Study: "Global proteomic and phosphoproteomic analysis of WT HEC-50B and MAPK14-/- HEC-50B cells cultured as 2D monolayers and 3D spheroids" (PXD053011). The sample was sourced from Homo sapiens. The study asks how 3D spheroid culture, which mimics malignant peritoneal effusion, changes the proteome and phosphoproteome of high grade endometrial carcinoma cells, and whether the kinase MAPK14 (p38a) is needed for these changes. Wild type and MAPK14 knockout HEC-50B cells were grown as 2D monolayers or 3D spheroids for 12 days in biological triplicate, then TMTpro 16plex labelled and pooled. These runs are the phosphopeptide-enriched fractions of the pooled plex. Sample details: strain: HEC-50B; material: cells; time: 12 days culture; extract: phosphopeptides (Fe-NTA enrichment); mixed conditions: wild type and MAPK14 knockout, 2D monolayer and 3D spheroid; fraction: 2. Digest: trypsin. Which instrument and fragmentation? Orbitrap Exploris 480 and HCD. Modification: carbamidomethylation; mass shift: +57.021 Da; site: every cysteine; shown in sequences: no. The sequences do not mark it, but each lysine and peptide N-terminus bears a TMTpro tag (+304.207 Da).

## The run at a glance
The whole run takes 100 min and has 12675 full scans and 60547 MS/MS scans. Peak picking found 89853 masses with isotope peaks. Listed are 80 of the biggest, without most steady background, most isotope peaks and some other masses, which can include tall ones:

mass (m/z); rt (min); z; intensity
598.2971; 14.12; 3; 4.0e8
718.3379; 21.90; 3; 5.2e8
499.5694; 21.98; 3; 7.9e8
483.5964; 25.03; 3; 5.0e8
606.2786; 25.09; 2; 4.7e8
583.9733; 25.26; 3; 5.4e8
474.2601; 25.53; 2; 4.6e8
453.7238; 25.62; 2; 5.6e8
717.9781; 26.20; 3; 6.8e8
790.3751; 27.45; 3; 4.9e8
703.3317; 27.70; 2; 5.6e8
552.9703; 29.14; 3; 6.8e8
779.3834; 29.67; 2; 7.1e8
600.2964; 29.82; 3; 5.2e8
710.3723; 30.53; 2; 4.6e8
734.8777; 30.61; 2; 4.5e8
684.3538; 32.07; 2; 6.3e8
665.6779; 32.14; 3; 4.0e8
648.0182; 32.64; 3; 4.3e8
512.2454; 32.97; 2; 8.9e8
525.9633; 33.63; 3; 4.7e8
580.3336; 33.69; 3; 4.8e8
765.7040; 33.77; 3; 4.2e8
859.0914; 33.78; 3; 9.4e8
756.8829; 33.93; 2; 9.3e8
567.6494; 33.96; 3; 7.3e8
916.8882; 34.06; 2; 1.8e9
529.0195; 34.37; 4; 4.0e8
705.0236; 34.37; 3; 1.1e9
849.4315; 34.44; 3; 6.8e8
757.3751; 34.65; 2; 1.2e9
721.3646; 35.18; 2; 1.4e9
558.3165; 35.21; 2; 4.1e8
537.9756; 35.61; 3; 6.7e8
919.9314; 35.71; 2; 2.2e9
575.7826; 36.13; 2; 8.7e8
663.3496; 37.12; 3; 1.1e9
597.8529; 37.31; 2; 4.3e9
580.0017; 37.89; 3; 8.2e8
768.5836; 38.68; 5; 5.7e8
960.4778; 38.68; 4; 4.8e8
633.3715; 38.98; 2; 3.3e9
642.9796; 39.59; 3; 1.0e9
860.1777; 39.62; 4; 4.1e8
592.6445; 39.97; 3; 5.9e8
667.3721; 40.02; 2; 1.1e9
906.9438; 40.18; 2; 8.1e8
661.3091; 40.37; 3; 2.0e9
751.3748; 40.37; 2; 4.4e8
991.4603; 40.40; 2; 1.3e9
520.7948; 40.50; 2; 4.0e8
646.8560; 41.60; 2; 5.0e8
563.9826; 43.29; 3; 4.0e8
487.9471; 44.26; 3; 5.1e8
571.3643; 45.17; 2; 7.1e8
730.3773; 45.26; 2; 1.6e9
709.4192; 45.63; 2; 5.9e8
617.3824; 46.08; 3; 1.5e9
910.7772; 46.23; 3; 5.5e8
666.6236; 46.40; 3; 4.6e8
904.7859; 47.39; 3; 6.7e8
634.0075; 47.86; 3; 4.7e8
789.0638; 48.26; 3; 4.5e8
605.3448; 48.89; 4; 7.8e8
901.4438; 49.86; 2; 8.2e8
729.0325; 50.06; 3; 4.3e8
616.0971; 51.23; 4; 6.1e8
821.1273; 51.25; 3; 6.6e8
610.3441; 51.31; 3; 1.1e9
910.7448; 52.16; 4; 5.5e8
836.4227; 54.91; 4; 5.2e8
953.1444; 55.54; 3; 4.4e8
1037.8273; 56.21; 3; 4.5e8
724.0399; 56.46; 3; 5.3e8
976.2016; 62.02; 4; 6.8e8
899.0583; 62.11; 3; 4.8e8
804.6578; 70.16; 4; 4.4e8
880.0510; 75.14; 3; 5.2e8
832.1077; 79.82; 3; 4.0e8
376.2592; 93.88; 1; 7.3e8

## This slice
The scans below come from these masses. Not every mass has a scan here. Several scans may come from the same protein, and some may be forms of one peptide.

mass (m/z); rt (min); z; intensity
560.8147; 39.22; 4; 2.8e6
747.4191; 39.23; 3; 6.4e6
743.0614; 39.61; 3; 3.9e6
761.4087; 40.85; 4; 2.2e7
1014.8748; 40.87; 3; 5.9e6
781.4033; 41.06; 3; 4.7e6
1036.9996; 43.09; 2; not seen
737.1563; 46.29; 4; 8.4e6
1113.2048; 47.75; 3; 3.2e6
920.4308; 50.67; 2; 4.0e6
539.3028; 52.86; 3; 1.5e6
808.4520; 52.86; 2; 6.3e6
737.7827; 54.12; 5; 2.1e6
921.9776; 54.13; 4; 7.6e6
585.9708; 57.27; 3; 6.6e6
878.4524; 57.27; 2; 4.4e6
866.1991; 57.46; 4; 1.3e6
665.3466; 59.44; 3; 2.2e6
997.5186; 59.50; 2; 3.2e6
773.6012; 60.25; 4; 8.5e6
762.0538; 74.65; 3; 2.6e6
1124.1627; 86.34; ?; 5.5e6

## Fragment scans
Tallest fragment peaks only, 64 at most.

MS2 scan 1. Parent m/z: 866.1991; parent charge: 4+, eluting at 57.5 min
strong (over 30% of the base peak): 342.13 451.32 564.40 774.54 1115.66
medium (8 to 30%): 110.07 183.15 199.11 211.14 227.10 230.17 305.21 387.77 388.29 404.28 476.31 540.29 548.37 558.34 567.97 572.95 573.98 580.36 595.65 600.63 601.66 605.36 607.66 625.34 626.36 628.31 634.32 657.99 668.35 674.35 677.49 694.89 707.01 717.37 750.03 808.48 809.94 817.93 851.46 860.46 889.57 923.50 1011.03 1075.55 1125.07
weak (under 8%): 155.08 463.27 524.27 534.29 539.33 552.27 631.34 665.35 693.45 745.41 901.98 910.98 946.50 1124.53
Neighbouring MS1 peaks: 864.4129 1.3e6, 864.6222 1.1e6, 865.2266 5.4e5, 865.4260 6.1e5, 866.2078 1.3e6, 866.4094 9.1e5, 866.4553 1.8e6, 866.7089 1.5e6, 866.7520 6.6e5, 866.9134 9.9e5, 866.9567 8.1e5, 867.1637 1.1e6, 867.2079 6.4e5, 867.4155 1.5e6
Putative peptide: KVS[Phospho]GDSSHTETTAEEVPEDPLLK (prob. 0.80) or KVSGDS[Phospho]SHTETTAEEVPEDPLLK (prob. 0.10) or KVSGDSS[Phospho]HTETTAEEVPEDPLLK (prob. 0.10)
Protein: BCL-6 corepressor (BCOR, Q6W2J9)
Fragment assignments under the best match:
ion	m/z
imm(H)	110.07
int. PL-CO	183.15
int. PE-CO	199.11
int. PL	211.14
int. PE	227.10
intact tag	305.21
int. PED	342.13
y4^2	387.77
y1	451.32
b5-H3PO4^2	539.33
int. PEDPL	552.27
y7^2	558.34
y2	564.40
b10^3	572.95
b7-H3PO4^2	626.36
int. PEDPLL	665.35
y3	677.49
b8-H3PO4^2	694.89
b14^3	707.01
b9-H3PO4^2	745.41
b15^3	750.03
y4	774.54
b10-H3PO4^2	809.94
b11-H3PO4^2	860.46
y5	889.57
b12-H3PO4^2	910.98
b13-H3PO4^2	946.50
b14-H3PO4^2	1011.03
b15-H3PO4^2	1075.55
y7	1115.66
b15^2	1124.53

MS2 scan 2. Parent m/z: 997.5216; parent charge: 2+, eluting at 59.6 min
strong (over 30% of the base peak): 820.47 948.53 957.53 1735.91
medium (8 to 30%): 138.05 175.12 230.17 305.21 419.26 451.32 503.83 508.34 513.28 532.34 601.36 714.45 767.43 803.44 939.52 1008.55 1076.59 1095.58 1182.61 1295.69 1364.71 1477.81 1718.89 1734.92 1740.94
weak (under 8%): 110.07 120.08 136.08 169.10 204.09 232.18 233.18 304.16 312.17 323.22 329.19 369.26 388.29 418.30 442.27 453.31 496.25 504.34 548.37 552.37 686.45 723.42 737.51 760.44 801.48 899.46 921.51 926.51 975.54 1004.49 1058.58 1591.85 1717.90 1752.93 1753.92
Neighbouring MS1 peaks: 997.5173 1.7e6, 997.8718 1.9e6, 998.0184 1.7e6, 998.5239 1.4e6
Putative peptide: NLS[Phospho]LSSSTPPLPSPGR (prob. 0.99)
Protein: WAS/WASL-interacting protein family member 1 (WIPF1, O43516)
Fragment assignments:
ion	m/z
y1	175.12
intact tag	305.21
y3-NH3	312.17
y3	329.19
b1	419.26
y5-NH3	496.25
y5	513.28
b2	532.34
b3-H3PO4	601.36
b4-H3PO4	714.45
y7	723.42
b5-H3PO4	801.48
y8-NH3	803.44
y8	820.47
b5	899.46
y9	921.51
p-H3PO4^2	948.53
b7-H3PO4	975.54
y10	1008.55
b8-H3PO4	1076.59
y11	1095.58
y12	1182.61
y13	1295.69
y14-H3PO4	1364.71
y15-H3PO4	1477.81

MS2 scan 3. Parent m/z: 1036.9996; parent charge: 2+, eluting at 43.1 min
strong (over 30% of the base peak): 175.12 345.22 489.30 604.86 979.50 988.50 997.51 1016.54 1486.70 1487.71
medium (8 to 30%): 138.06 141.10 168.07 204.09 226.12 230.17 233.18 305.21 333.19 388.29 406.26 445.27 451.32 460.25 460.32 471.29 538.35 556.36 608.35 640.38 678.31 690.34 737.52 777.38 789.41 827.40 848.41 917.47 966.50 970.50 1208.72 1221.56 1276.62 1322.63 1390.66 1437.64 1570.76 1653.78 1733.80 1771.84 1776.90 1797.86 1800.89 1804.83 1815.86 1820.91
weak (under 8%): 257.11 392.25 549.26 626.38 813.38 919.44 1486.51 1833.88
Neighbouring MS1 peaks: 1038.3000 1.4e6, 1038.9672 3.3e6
Putative peptide: TT[Phospho]PNSGDVQVTEDAVR (prob. 0.98)
Protein: General transcription factor IIF subunit 1 (GTF2F1, P35269)
Fragment assignments:
ion	m/z
y1	175.12
intact tag	305.21
y3	345.22
b1	406.26
y4	460.25
b2-H3PO4	489.30
y6	690.34
y7	789.41
y8	917.47
y9	1016.54
y14	1486.70
b15-H3PO4	1800.89

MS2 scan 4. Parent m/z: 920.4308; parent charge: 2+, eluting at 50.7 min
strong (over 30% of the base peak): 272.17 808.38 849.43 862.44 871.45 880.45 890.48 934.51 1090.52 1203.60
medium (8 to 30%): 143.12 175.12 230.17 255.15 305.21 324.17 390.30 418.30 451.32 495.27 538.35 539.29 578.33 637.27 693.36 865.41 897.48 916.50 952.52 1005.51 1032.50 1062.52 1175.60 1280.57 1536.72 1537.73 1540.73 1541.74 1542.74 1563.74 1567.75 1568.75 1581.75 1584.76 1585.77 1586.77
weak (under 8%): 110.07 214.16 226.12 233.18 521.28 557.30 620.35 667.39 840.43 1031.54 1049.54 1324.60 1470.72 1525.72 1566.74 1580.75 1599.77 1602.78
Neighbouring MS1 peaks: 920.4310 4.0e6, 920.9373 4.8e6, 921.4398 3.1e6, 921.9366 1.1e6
Putative peptide: LCDDGPQLPTS[Phospho]PR (prob. 0.85)
Protein: Vinexin (SORBS3, O60504)
Fragment assignments:
ion	m/z
y1	175.12
int. PQ	226.12
y2-NH3	255.15
y2	272.17
intact tag	305.21
a1	390.30
b1	418.30
y5-H3PO4	539.29
b2	578.33
y5	637.27
b3	693.36
b4	808.38
b5	865.41
p-H3PO4^2	871.45
y9-H3PO4	934.51
y10-H3PO4	1049.54
a7	1062.52
b7	1090.52
a8	1175.60
b8	1203.60
y12-H3PO4	1324.60
b11-H3PO4	1470.72

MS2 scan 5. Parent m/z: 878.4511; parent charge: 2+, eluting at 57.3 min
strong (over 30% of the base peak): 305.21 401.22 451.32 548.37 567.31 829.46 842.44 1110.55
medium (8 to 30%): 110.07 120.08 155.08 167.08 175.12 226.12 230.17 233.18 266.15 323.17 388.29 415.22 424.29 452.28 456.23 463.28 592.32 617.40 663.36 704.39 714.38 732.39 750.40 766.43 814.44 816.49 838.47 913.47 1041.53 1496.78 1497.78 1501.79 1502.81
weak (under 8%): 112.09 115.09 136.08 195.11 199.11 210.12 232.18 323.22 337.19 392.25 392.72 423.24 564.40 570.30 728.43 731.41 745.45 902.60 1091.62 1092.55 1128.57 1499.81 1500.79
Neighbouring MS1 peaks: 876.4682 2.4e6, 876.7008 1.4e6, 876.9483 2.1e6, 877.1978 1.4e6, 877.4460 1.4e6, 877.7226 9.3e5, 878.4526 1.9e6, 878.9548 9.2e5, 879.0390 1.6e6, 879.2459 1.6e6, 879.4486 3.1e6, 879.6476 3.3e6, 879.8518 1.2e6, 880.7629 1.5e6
Putative peptide: FDFQAQS[Phospho]PK (prob. 0.99)
Protein: Vinexin (SORBS3, O60504)
Fragment assignments:
ion	m/z
imm(F)	120.08
intact tag	305.21
a1	424.29
y1	451.32
b1	452.28
y2	548.37
b2	567.31
y3-H3PO4	617.40
b3	714.38
y4-H3PO4	745.45
a4	814.44
y5-H3PO4	816.49
p-H3PO4^2	829.46
b4	842.44
b5	913.47
b6	1041.53
y7-H3PO4	1091.62
b7-H3PO4	1110.55

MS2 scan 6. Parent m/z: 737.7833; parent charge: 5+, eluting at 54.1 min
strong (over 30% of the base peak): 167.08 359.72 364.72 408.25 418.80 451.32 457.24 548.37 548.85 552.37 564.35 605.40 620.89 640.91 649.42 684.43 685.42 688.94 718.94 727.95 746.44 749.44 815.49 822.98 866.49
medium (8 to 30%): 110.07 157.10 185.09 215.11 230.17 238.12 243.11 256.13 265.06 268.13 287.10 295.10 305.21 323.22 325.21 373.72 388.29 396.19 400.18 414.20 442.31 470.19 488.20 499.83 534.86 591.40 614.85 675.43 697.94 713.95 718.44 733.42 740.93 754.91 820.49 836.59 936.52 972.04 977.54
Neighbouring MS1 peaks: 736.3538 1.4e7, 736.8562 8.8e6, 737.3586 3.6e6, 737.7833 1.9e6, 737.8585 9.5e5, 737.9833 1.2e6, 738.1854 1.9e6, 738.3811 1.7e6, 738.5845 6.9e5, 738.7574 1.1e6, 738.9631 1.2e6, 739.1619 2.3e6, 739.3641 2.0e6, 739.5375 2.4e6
Putative peptide: KVPYLASSPSTSDGGTDSPGTASPS[Phospho]PTK (prob. 0.90)
Protein: BTB/POZ domain-containing protein KCTD3 (KCTD3, Q9Y597)
Fragment assignments:
ion	m/z
int. SP-CO	157.10
int. SP-H2O	167.08
int. SP	185.09
int. PGT-H2O	238.12
int. PGT	256.13
int. PS[Phospho]	265.06
intact tag	305.21
y3^2	325.21
y4-H3PO4^2	359.72
y5-H3PO4^2	408.25
int. PGTAS	414.20
b2^2	418.80
y1	451.32
y5^2	457.24
int. PSTSD	488.20
b4^2	548.85
y2	552.37
b5^2	605.40
y10-H3PO4^2	614.85
b6^2	640.91
y3	649.42
b7-H2O^2	675.43
b7^2	684.43
y4-H3PO4	718.44
b8-H2O^2	718.94
b8^2	727.95
y5-H3PO4	815.49
b2	836.59

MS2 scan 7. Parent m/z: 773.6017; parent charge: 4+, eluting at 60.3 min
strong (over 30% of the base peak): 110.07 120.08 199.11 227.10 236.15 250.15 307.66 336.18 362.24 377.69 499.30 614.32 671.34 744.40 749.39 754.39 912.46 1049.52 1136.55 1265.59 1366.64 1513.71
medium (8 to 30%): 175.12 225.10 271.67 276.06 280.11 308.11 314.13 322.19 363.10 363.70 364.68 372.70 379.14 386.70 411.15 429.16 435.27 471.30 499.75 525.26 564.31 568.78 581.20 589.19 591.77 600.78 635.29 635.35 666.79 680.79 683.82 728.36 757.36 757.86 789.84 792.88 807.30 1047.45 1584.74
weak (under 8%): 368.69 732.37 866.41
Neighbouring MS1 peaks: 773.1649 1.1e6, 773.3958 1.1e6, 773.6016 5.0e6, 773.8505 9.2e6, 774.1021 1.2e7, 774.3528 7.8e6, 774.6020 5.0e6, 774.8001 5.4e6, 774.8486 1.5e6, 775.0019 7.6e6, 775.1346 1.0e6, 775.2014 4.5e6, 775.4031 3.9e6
Putative peptide: GHDGTPESDCFAFTESHYNAELFR (prob. 0.99)
Protein: Rab GTPase-activating protein 1 (RABGAP1, Q9Y3P9)
Fragment assignments:
ion	m/z
imm(H)	110.07
imm(F)	120.08
y1	175.12
int. TP	199.11
int. SH	225.10
int. PE	227.10
b2^2	250.15
int. DC	276.06
int. CF-CO	280.11
b3^2	307.66
int. CF	308.11
int. PES	314.13
y2	322.19
b4^2	336.18
b1	362.24
int. SDC	363.10
b5-H2O^2	377.69
int. CFA	379.14
b5^2	386.70
int. PESD	429.16
y3	435.27
a2	471.30
b2	499.30
b7^2	499.75
y8^2	525.26
y4	564.31
y9^2	568.78
int. PESDC	589.19
b9-H2O^2	591.77
b9^2	600.78
b3	614.32
y5	635.35
b4	671.34
b10^2	680.79
y11^2	683.82
y6-NH3	732.37
y6	749.39
b5-H2O	754.39
y12^2	757.36
y12^2 isotope	757.86
b12^2	789.84
y13^2	792.88
y14^2	866.41
y7	912.46
y17^2	1047.45
y8	1049.52
y9	1136.55
y10	1265.59
y11	1366.64
y12	1513.71
y13	1584.74

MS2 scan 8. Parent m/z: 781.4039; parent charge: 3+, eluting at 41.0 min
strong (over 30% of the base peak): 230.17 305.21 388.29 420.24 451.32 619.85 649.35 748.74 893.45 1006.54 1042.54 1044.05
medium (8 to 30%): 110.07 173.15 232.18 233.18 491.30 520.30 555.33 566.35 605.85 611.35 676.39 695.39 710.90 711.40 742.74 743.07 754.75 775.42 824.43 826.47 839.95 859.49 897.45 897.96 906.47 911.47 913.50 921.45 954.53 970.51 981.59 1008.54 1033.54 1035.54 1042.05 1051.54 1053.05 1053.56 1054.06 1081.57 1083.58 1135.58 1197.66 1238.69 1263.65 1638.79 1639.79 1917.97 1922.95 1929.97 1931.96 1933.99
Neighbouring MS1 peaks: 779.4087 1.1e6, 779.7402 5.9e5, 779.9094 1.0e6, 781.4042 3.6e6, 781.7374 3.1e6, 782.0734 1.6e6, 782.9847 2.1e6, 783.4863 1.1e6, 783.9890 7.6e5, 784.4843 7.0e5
Putative peptide: DKEQELS[Phospho]EEDK (prob. 0.99)
Protein: 26S proteasome non-ATPase regulatory subunit 2 (PSMD2, Q13200)
Fragment assignments:
ion	m/z
intact tag	305.21
b1	420.24
y1	451.32
b3^2	491.30
b4^2	555.33
y2	566.35
b5^2	619.85
b6^2	676.39
y3	695.39
b7-H3PO4^2	710.90
b7-H3PO4^2 isotope	711.40
p-H3PO4^3	748.74
b8-H3PO4^2	775.42
y4	824.43
b9-H3PO4^2	839.95
y5-H3PO4	893.45
b10-H3PO4^2	897.45
b10-H3PO4^2 isotope	897.96
b3	981.59
y6-H3PO4	1006.54
y7-H3PO4	1135.58
b5	1238.69
y8-H3PO4	1263.65
y10	1922.95

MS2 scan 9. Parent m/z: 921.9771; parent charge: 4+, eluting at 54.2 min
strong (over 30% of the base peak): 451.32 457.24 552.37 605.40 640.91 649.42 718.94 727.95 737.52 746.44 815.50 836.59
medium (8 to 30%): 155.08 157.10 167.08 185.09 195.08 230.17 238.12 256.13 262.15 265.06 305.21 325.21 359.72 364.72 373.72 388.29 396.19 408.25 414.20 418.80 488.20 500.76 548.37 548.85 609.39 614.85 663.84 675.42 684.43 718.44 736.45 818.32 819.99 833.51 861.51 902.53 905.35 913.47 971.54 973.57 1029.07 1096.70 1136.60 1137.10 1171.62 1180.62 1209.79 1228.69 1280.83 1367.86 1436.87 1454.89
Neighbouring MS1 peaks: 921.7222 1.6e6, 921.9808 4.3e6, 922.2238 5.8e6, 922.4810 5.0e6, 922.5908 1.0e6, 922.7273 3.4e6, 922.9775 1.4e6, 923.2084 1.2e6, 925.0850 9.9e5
Same neutral mass as scan 6, at another charge and at about the same time. Recurring here: that scan's b6^2, b7^2, b8^2, y1, y2, y3, y3^2 and y5^2.
Putative peptide: KVPYLASSPSTSDGGTDSPGTASPS[Phospho]PTK (prob. 0.99)
Protein: BTB/POZ domain-containing protein KCTD3 (KCTD3, Q9Y597)
Fragment assignments:
ion	m/z
int. PG	155.08
int. SP-CO	157.10
int. SP-H2O	167.08
int. SP	185.09
int. PGT-H2O	238.12
int. PGT	256.13
int. PS[Phospho]	265.06
intact tag	305.21
y3^2	325.21
y4-H3PO4^2	359.72
y5-H3PO4^2	408.25
int. PGTAS	414.20
b2^2	418.80
y1	451.32
y5^2	457.24
int. PSTSD	488.20
y6^2	500.76
b4^2	548.85
y2	552.37
b5^2	605.40
y10-H3PO4^2	614.85
b6^2	640.91
y3	649.42
y10^2	663.84
b7-H2O^2	675.42
b7^2	684.43
y4-H3PO4	718.44
b8-H2O^2	718.94
b8^2	727.95
b1	737.52
y5-H3PO4	815.50
b10^2	819.99
b2	836.59
b11-H2O^2	861.51
y6-H3PO4	902.53
y5	913.47
b13^2	971.54
y7-H3PO4	973.57
b4	1096.70
b17^2	1136.60
b17^2 isotope	1137.10
b5	1209.79
y10-H3PO4	1228.69
b6	1280.83
b7	1367.86
b8-H2O	1436.87
b8	1454.89

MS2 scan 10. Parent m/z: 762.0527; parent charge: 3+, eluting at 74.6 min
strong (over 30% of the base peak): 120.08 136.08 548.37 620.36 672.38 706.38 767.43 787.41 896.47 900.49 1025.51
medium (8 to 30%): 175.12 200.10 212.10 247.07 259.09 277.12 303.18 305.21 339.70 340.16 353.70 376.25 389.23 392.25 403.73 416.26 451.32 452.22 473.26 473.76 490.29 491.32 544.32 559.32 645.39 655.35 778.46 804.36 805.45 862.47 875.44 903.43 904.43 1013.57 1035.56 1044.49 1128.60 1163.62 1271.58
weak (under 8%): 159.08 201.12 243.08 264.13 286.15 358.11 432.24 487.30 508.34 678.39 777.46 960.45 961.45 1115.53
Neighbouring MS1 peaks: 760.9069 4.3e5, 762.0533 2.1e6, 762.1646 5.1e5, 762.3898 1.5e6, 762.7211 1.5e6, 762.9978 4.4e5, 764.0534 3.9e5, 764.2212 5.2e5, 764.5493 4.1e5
Putative peptide: SVEFEEMDILDQGALQR (prob. 0.99)
Protein: UDP-glucose 4-epimerase (GALE, Q14376)
Fragment assignments:
ion	m/z
imm(F)	120.08
y1	175.12
int. MD	247.07
int. EE	259.09
int. EF	277.12
y2-NH3	286.15
y2	303.18
intact tag	305.21
b1	392.25
y3	416.26
y4	487.30
b2	491.32
y5	544.32
b3	620.36
y6-NH3	655.35
y6	672.38
b4	767.43
y7	787.41
b5	896.47
y8	900.49
y9	1013.57
b6	1025.51
y10	1128.60
b8	1271.58

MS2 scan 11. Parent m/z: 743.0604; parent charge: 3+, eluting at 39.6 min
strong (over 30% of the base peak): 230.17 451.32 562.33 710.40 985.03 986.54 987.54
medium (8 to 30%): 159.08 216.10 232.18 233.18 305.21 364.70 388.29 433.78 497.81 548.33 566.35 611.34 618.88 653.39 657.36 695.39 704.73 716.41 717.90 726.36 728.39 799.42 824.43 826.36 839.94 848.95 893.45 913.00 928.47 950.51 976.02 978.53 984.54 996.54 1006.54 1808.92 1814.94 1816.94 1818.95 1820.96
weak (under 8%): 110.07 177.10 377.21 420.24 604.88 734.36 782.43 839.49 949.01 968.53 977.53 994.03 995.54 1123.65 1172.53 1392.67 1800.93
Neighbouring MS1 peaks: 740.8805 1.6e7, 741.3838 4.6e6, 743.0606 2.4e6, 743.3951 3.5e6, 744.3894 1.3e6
Against scan 8, the neutral mass is about 115.03 Da lighter. The peaks in common include scan 8's y1, y2, y3 and y4. Moved by the same mass, divided by the ion's charge: that scan's b3^2 to 433.78 (b2^2 here), b4^2 to 497.81 (b3^2 here), b5 to 1123.65 (b4 here), b5^2 to 562.33 (b4^2 here), b6^2 to 618.88 (b5^2 here).
Putative peptide: KEQELS[Phospho]EEDK (prob. 0.99)
Protein: 26S proteasome non-ATPase regulatory subunit 2 (PSMD2, Q13200)
Fragment assignments:
ion	m/z
intact tag	305.21
b2^2	433.78
y1	451.32
b3^2	497.81
y2-H2O	548.33
b4^2	562.33
y2	566.35
b5^2	618.88
b6-H3PO4^2	653.39
y3	695.39
p-H3PO4^3	710.40
b7-H3PO4^2	717.90
b8-H3PO4^2	782.43
y4	824.43
b9-H3PO4^2	839.94
y5-H3PO4	893.45
y6-H3PO4	1006.54
b4	1123.65
y9-H3PO4	1392.67

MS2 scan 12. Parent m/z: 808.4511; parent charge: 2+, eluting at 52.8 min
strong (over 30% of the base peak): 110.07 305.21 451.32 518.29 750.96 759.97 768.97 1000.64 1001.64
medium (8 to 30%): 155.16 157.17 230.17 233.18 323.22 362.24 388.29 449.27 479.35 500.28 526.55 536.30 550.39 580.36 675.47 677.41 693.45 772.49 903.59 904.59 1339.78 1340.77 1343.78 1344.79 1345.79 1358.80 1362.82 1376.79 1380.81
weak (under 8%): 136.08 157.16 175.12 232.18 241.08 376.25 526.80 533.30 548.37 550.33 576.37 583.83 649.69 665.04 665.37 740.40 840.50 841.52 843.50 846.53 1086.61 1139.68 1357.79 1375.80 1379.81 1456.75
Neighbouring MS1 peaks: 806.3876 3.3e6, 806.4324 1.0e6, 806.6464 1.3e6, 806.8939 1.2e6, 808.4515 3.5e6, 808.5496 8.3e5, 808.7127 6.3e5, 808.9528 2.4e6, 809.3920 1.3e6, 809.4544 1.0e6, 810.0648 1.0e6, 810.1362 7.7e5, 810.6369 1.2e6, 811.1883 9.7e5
Putative peptide: GSS[Phospho]PPLLEK (prob. 0.99)
Protein: BCL-6 corepressor (BCOR, Q6W2J9)
Fragment assignments:
ion	m/z
intact tag	305.21
b1	362.24
b2	449.27
y1	451.32
b3-H3PO4	518.29
int. PPLLE	550.33
y2	580.36
y3	693.45
y5	903.59
y6	1000.64

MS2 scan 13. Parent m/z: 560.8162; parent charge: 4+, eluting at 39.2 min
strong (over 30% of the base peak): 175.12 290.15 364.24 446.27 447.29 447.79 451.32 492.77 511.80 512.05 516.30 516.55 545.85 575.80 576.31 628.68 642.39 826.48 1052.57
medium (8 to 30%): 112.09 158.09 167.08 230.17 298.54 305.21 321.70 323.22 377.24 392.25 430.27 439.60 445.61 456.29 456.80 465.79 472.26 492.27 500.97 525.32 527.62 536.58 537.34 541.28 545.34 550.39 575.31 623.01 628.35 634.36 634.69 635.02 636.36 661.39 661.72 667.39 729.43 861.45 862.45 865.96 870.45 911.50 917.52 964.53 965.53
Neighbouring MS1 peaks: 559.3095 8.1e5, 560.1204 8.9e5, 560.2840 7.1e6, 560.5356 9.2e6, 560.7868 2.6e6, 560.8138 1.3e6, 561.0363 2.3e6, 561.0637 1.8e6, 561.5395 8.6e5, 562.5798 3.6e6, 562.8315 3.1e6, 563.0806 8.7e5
Putative peptide: KRQS[Phospho]PEPSPVTLGR (prob. 0.99)
Protein: Bromodomain adjacent to zinc finger domain protein 1A (BAZ1A, Q9NRL2)
Fragment assignments:
ion	m/z
imm(R-NH3)	112.09
y1-NH3	158.09
y1	175.12
b2^3	298.54
intact tag	305.21
y6^2	321.70
y4	446.27
b6^3	472.26
y5	545.34
b4-H3PO4^2	545.85
b5-H2O^2	634.36
y6	642.39
y7	729.43
y8	826.48
y10	1052.57

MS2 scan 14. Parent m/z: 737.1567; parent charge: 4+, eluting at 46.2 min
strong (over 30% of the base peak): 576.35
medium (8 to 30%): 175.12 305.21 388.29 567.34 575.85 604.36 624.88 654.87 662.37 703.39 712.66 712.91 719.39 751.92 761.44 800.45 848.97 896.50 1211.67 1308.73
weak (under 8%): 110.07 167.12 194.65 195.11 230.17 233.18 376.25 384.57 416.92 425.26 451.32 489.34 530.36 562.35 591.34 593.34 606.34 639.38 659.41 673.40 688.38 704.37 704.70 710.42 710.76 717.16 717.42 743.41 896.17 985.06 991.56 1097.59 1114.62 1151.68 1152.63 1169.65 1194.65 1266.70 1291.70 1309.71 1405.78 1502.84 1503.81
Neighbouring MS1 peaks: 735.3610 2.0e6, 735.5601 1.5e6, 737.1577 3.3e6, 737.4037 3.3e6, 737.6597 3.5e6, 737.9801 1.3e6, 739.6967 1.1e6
Putative peptide: ALDDKPPPPPPPVGNRPS[Phospho]IHR (prob. 0.99)
Protein: WAS/WASL-interacting protein family member 1 (WIPF1, O43516)
Fragment assignments:
ion	m/z
imm(H)	110.07
int. PP-CO	167.12
y1	175.12
int. PP	195.11
intact tag	305.21
b1	376.25
y3	425.26
b2	489.34
int. KP	530.36
b5-H2O^2	567.34
b5^2	576.35
y5-H3PO4	591.34
b3	604.36
y11-H3PO4^2	606.34
b6^2	624.88
y12-H3PO4^2	654.87
b7^2	673.40
y13-H3PO4^2	703.39
p-H3PO4^4	712.66
p-H3PO4^4 isotope	712.91
b4	719.39
y14-H3PO4^2	751.92
y15-H3PO4^2	800.45
y16-H3PO4^2	848.97
y10-H3PO4	1114.62
y11-H3PO4	1211.67
y12-H3PO4	1308.73
y13-H3PO4	1405.78
y14-H3PO4	1502.84

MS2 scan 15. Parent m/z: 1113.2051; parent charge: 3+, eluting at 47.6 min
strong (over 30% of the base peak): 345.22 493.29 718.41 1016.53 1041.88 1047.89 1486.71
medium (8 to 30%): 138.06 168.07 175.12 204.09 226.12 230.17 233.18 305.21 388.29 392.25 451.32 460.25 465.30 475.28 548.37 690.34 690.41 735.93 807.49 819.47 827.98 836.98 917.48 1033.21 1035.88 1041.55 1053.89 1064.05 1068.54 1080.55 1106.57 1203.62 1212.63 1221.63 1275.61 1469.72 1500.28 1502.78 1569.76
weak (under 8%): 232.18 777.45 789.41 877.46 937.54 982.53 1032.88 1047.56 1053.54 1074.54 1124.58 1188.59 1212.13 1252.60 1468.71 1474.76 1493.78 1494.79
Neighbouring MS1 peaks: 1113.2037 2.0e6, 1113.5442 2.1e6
Putative peptide: STPQPPS[Phospho]GKTT[Phospho]PNSGDVQVTEDAVR via the M+1 peak (prob. 0.85)
Protein: General transcription factor IIF subunit 1 (GTF2F1, P35269)
Fragment assignments:
ion	m/z
y1	175.12
int. PQ	226.12
intact tag	305.21
y3	345.22
b1	392.25
y4	460.25
a2	465.30
b2-H2O	475.28
b2	493.29
y6	690.34
a4	690.41
b4	718.41
b9-H3PO4^2	735.93
y7	789.41
y8	917.48
y9	1016.53
y18-H3PO4^2	1080.55
y11	1188.59
y12	1275.61
y14-H2O	1468.71
y14-H2O isotope	1469.72
y14	1486.71
y15-H3PO4	1569.76

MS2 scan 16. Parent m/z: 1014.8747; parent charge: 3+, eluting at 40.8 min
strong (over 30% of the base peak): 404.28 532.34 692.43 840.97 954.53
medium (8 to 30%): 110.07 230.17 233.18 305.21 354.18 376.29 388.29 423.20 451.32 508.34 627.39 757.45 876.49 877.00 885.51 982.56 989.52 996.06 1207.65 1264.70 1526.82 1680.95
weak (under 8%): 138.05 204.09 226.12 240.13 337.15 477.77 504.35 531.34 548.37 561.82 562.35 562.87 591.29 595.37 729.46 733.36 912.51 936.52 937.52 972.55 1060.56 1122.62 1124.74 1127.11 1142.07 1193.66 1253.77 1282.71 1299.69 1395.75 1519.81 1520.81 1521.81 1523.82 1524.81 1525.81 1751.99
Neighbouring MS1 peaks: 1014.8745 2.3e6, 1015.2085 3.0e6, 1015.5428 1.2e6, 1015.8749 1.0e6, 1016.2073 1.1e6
Putative peptide: VQPQQS[Phospho]PAAAPGGTDEKPSGK (prob. 0.99)
Protein: 26S proteasome non-ATPase regulatory subunit 2 (PSMD2, Q13200)
Fragment assignments:
ion	m/z
int. QP	226.12
int. PAA	240.13
intact tag	305.21
int. QPQ	354.18
a1	376.29
b1	404.28
y1	451.32
a2	504.35
y2	508.34
b2	532.34
int. EK	562.35
y5^2	562.87
y3	595.37
y6^2	627.39
y4	692.43
a4	729.46
b4	757.45
y11^2	840.97
y12^2	876.49
y12^2 isotope	877.00
b5	885.51
b6-H3PO4	954.53
y15^2	996.06
b8-H3PO4	1122.62
b17-H3PO4^2	1127.11
b9-H3PO4	1193.66
y6	1253.77
b10-H3PO4	1264.70
p^2	1521.81
y11	1680.95
y12	1751.99

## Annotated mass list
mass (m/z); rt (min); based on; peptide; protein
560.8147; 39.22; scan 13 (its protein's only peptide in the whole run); KRQS[Phospho]PEPSPVTLGR; BAZ1A (rests on one peptide)
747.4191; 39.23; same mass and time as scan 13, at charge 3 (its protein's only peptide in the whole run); KRQS[Phospho]PEPSPVTLGR; BAZ1A (rests on one peptide)
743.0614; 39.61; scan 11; KEQELS[Phospho]EEDK; PSMD2
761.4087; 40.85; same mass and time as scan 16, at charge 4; VQPQQS[Phospho]PAAAPGGTDEKPSGK; PSMD2
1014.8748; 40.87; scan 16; VQPQQS[Phospho]PAAAPGGTDEKPSGK; PSMD2
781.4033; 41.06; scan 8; DKEQELS[Phospho]EEDK; PSMD2
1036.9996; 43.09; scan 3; TT[Phospho]PNSGDVQVTEDAVR; GTF2F1
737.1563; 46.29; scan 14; ALDDKPPPPPPPVGNRPS[Phospho]IHR; WIPF1
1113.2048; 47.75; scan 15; STPQPPS[Phospho]GKTT[Phospho]PNSGDVQVTEDAVR via the M+1 peak; GTF2F1
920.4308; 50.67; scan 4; LCDDGPQLPTS[Phospho]PR; SORBS3
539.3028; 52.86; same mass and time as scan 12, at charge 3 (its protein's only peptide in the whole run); GSS[Phospho]PPLLEK; BCOR (rests on one peptide)
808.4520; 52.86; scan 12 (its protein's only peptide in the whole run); GSS[Phospho]PPLLEK; BCOR (rests on one peptide)
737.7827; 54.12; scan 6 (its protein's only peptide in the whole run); KVPYLASSPSTSDGGTDSPGTASPS[Phospho]PTK; KCTD3 (rests on one peptide)
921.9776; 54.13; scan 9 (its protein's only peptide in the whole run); KVPYLASSPSTSDGGTDSPGTASPS[Phospho]PTK; KCTD3 (rests on one peptide)
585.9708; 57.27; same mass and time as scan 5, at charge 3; FDFQAQS[Phospho]PK; SORBS3
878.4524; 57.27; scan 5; FDFQAQS[Phospho]PK; SORBS3
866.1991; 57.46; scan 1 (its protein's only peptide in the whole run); KVS[Phospho]GDSSHTETTAEEVPEDPLLK (site uncertain); BCOR (rests on one peptide)
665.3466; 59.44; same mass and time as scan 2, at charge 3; NLS[Phospho]LSSSTPPLPSPGR; WIPF1
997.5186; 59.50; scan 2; NLS[Phospho]LSSSTPPLPSPGR; WIPF1
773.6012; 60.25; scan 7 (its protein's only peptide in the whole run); GHDGTPESDCFAFTESHYNAELFR; RABGAP1 (rests on one peptide)
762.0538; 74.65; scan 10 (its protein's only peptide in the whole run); SVEFEEMDILDQGALQR; GALE (rests on one peptide)
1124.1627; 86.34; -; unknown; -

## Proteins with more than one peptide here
- Scans 1 and 12: 2 peptides of BCL-6 corepressor (BCOR, Q6W2J9). These scans cover residues 421-429 and 1137-1159 of its 1755 residues.
- Scans 2 and 14: 2 peptides of WAS/WASL-interacting protein family member 1 (WIPF1, O43516). These scans cover residues 259-279 and 338-353 of its 503 residues.
- Scans 3 and 15: 2 peptides of General transcription factor IIF subunit 1 (GTF2F1, P35269). These scans cover residues 436-460 of its 517 residues.
- Scans 4 and 5: 2 peptides of Vinexin (SORBS3, O60504). These scans cover residues 389-397 and 520-532 of its 671 residues.
- Scans 8, 11 and 16: 3 peptides of 26S proteasome non-ATPase regulatory subunit 2 (PSMD2, Q13200). These scans cover residues 11-31 and 40-50 of its 908 residues.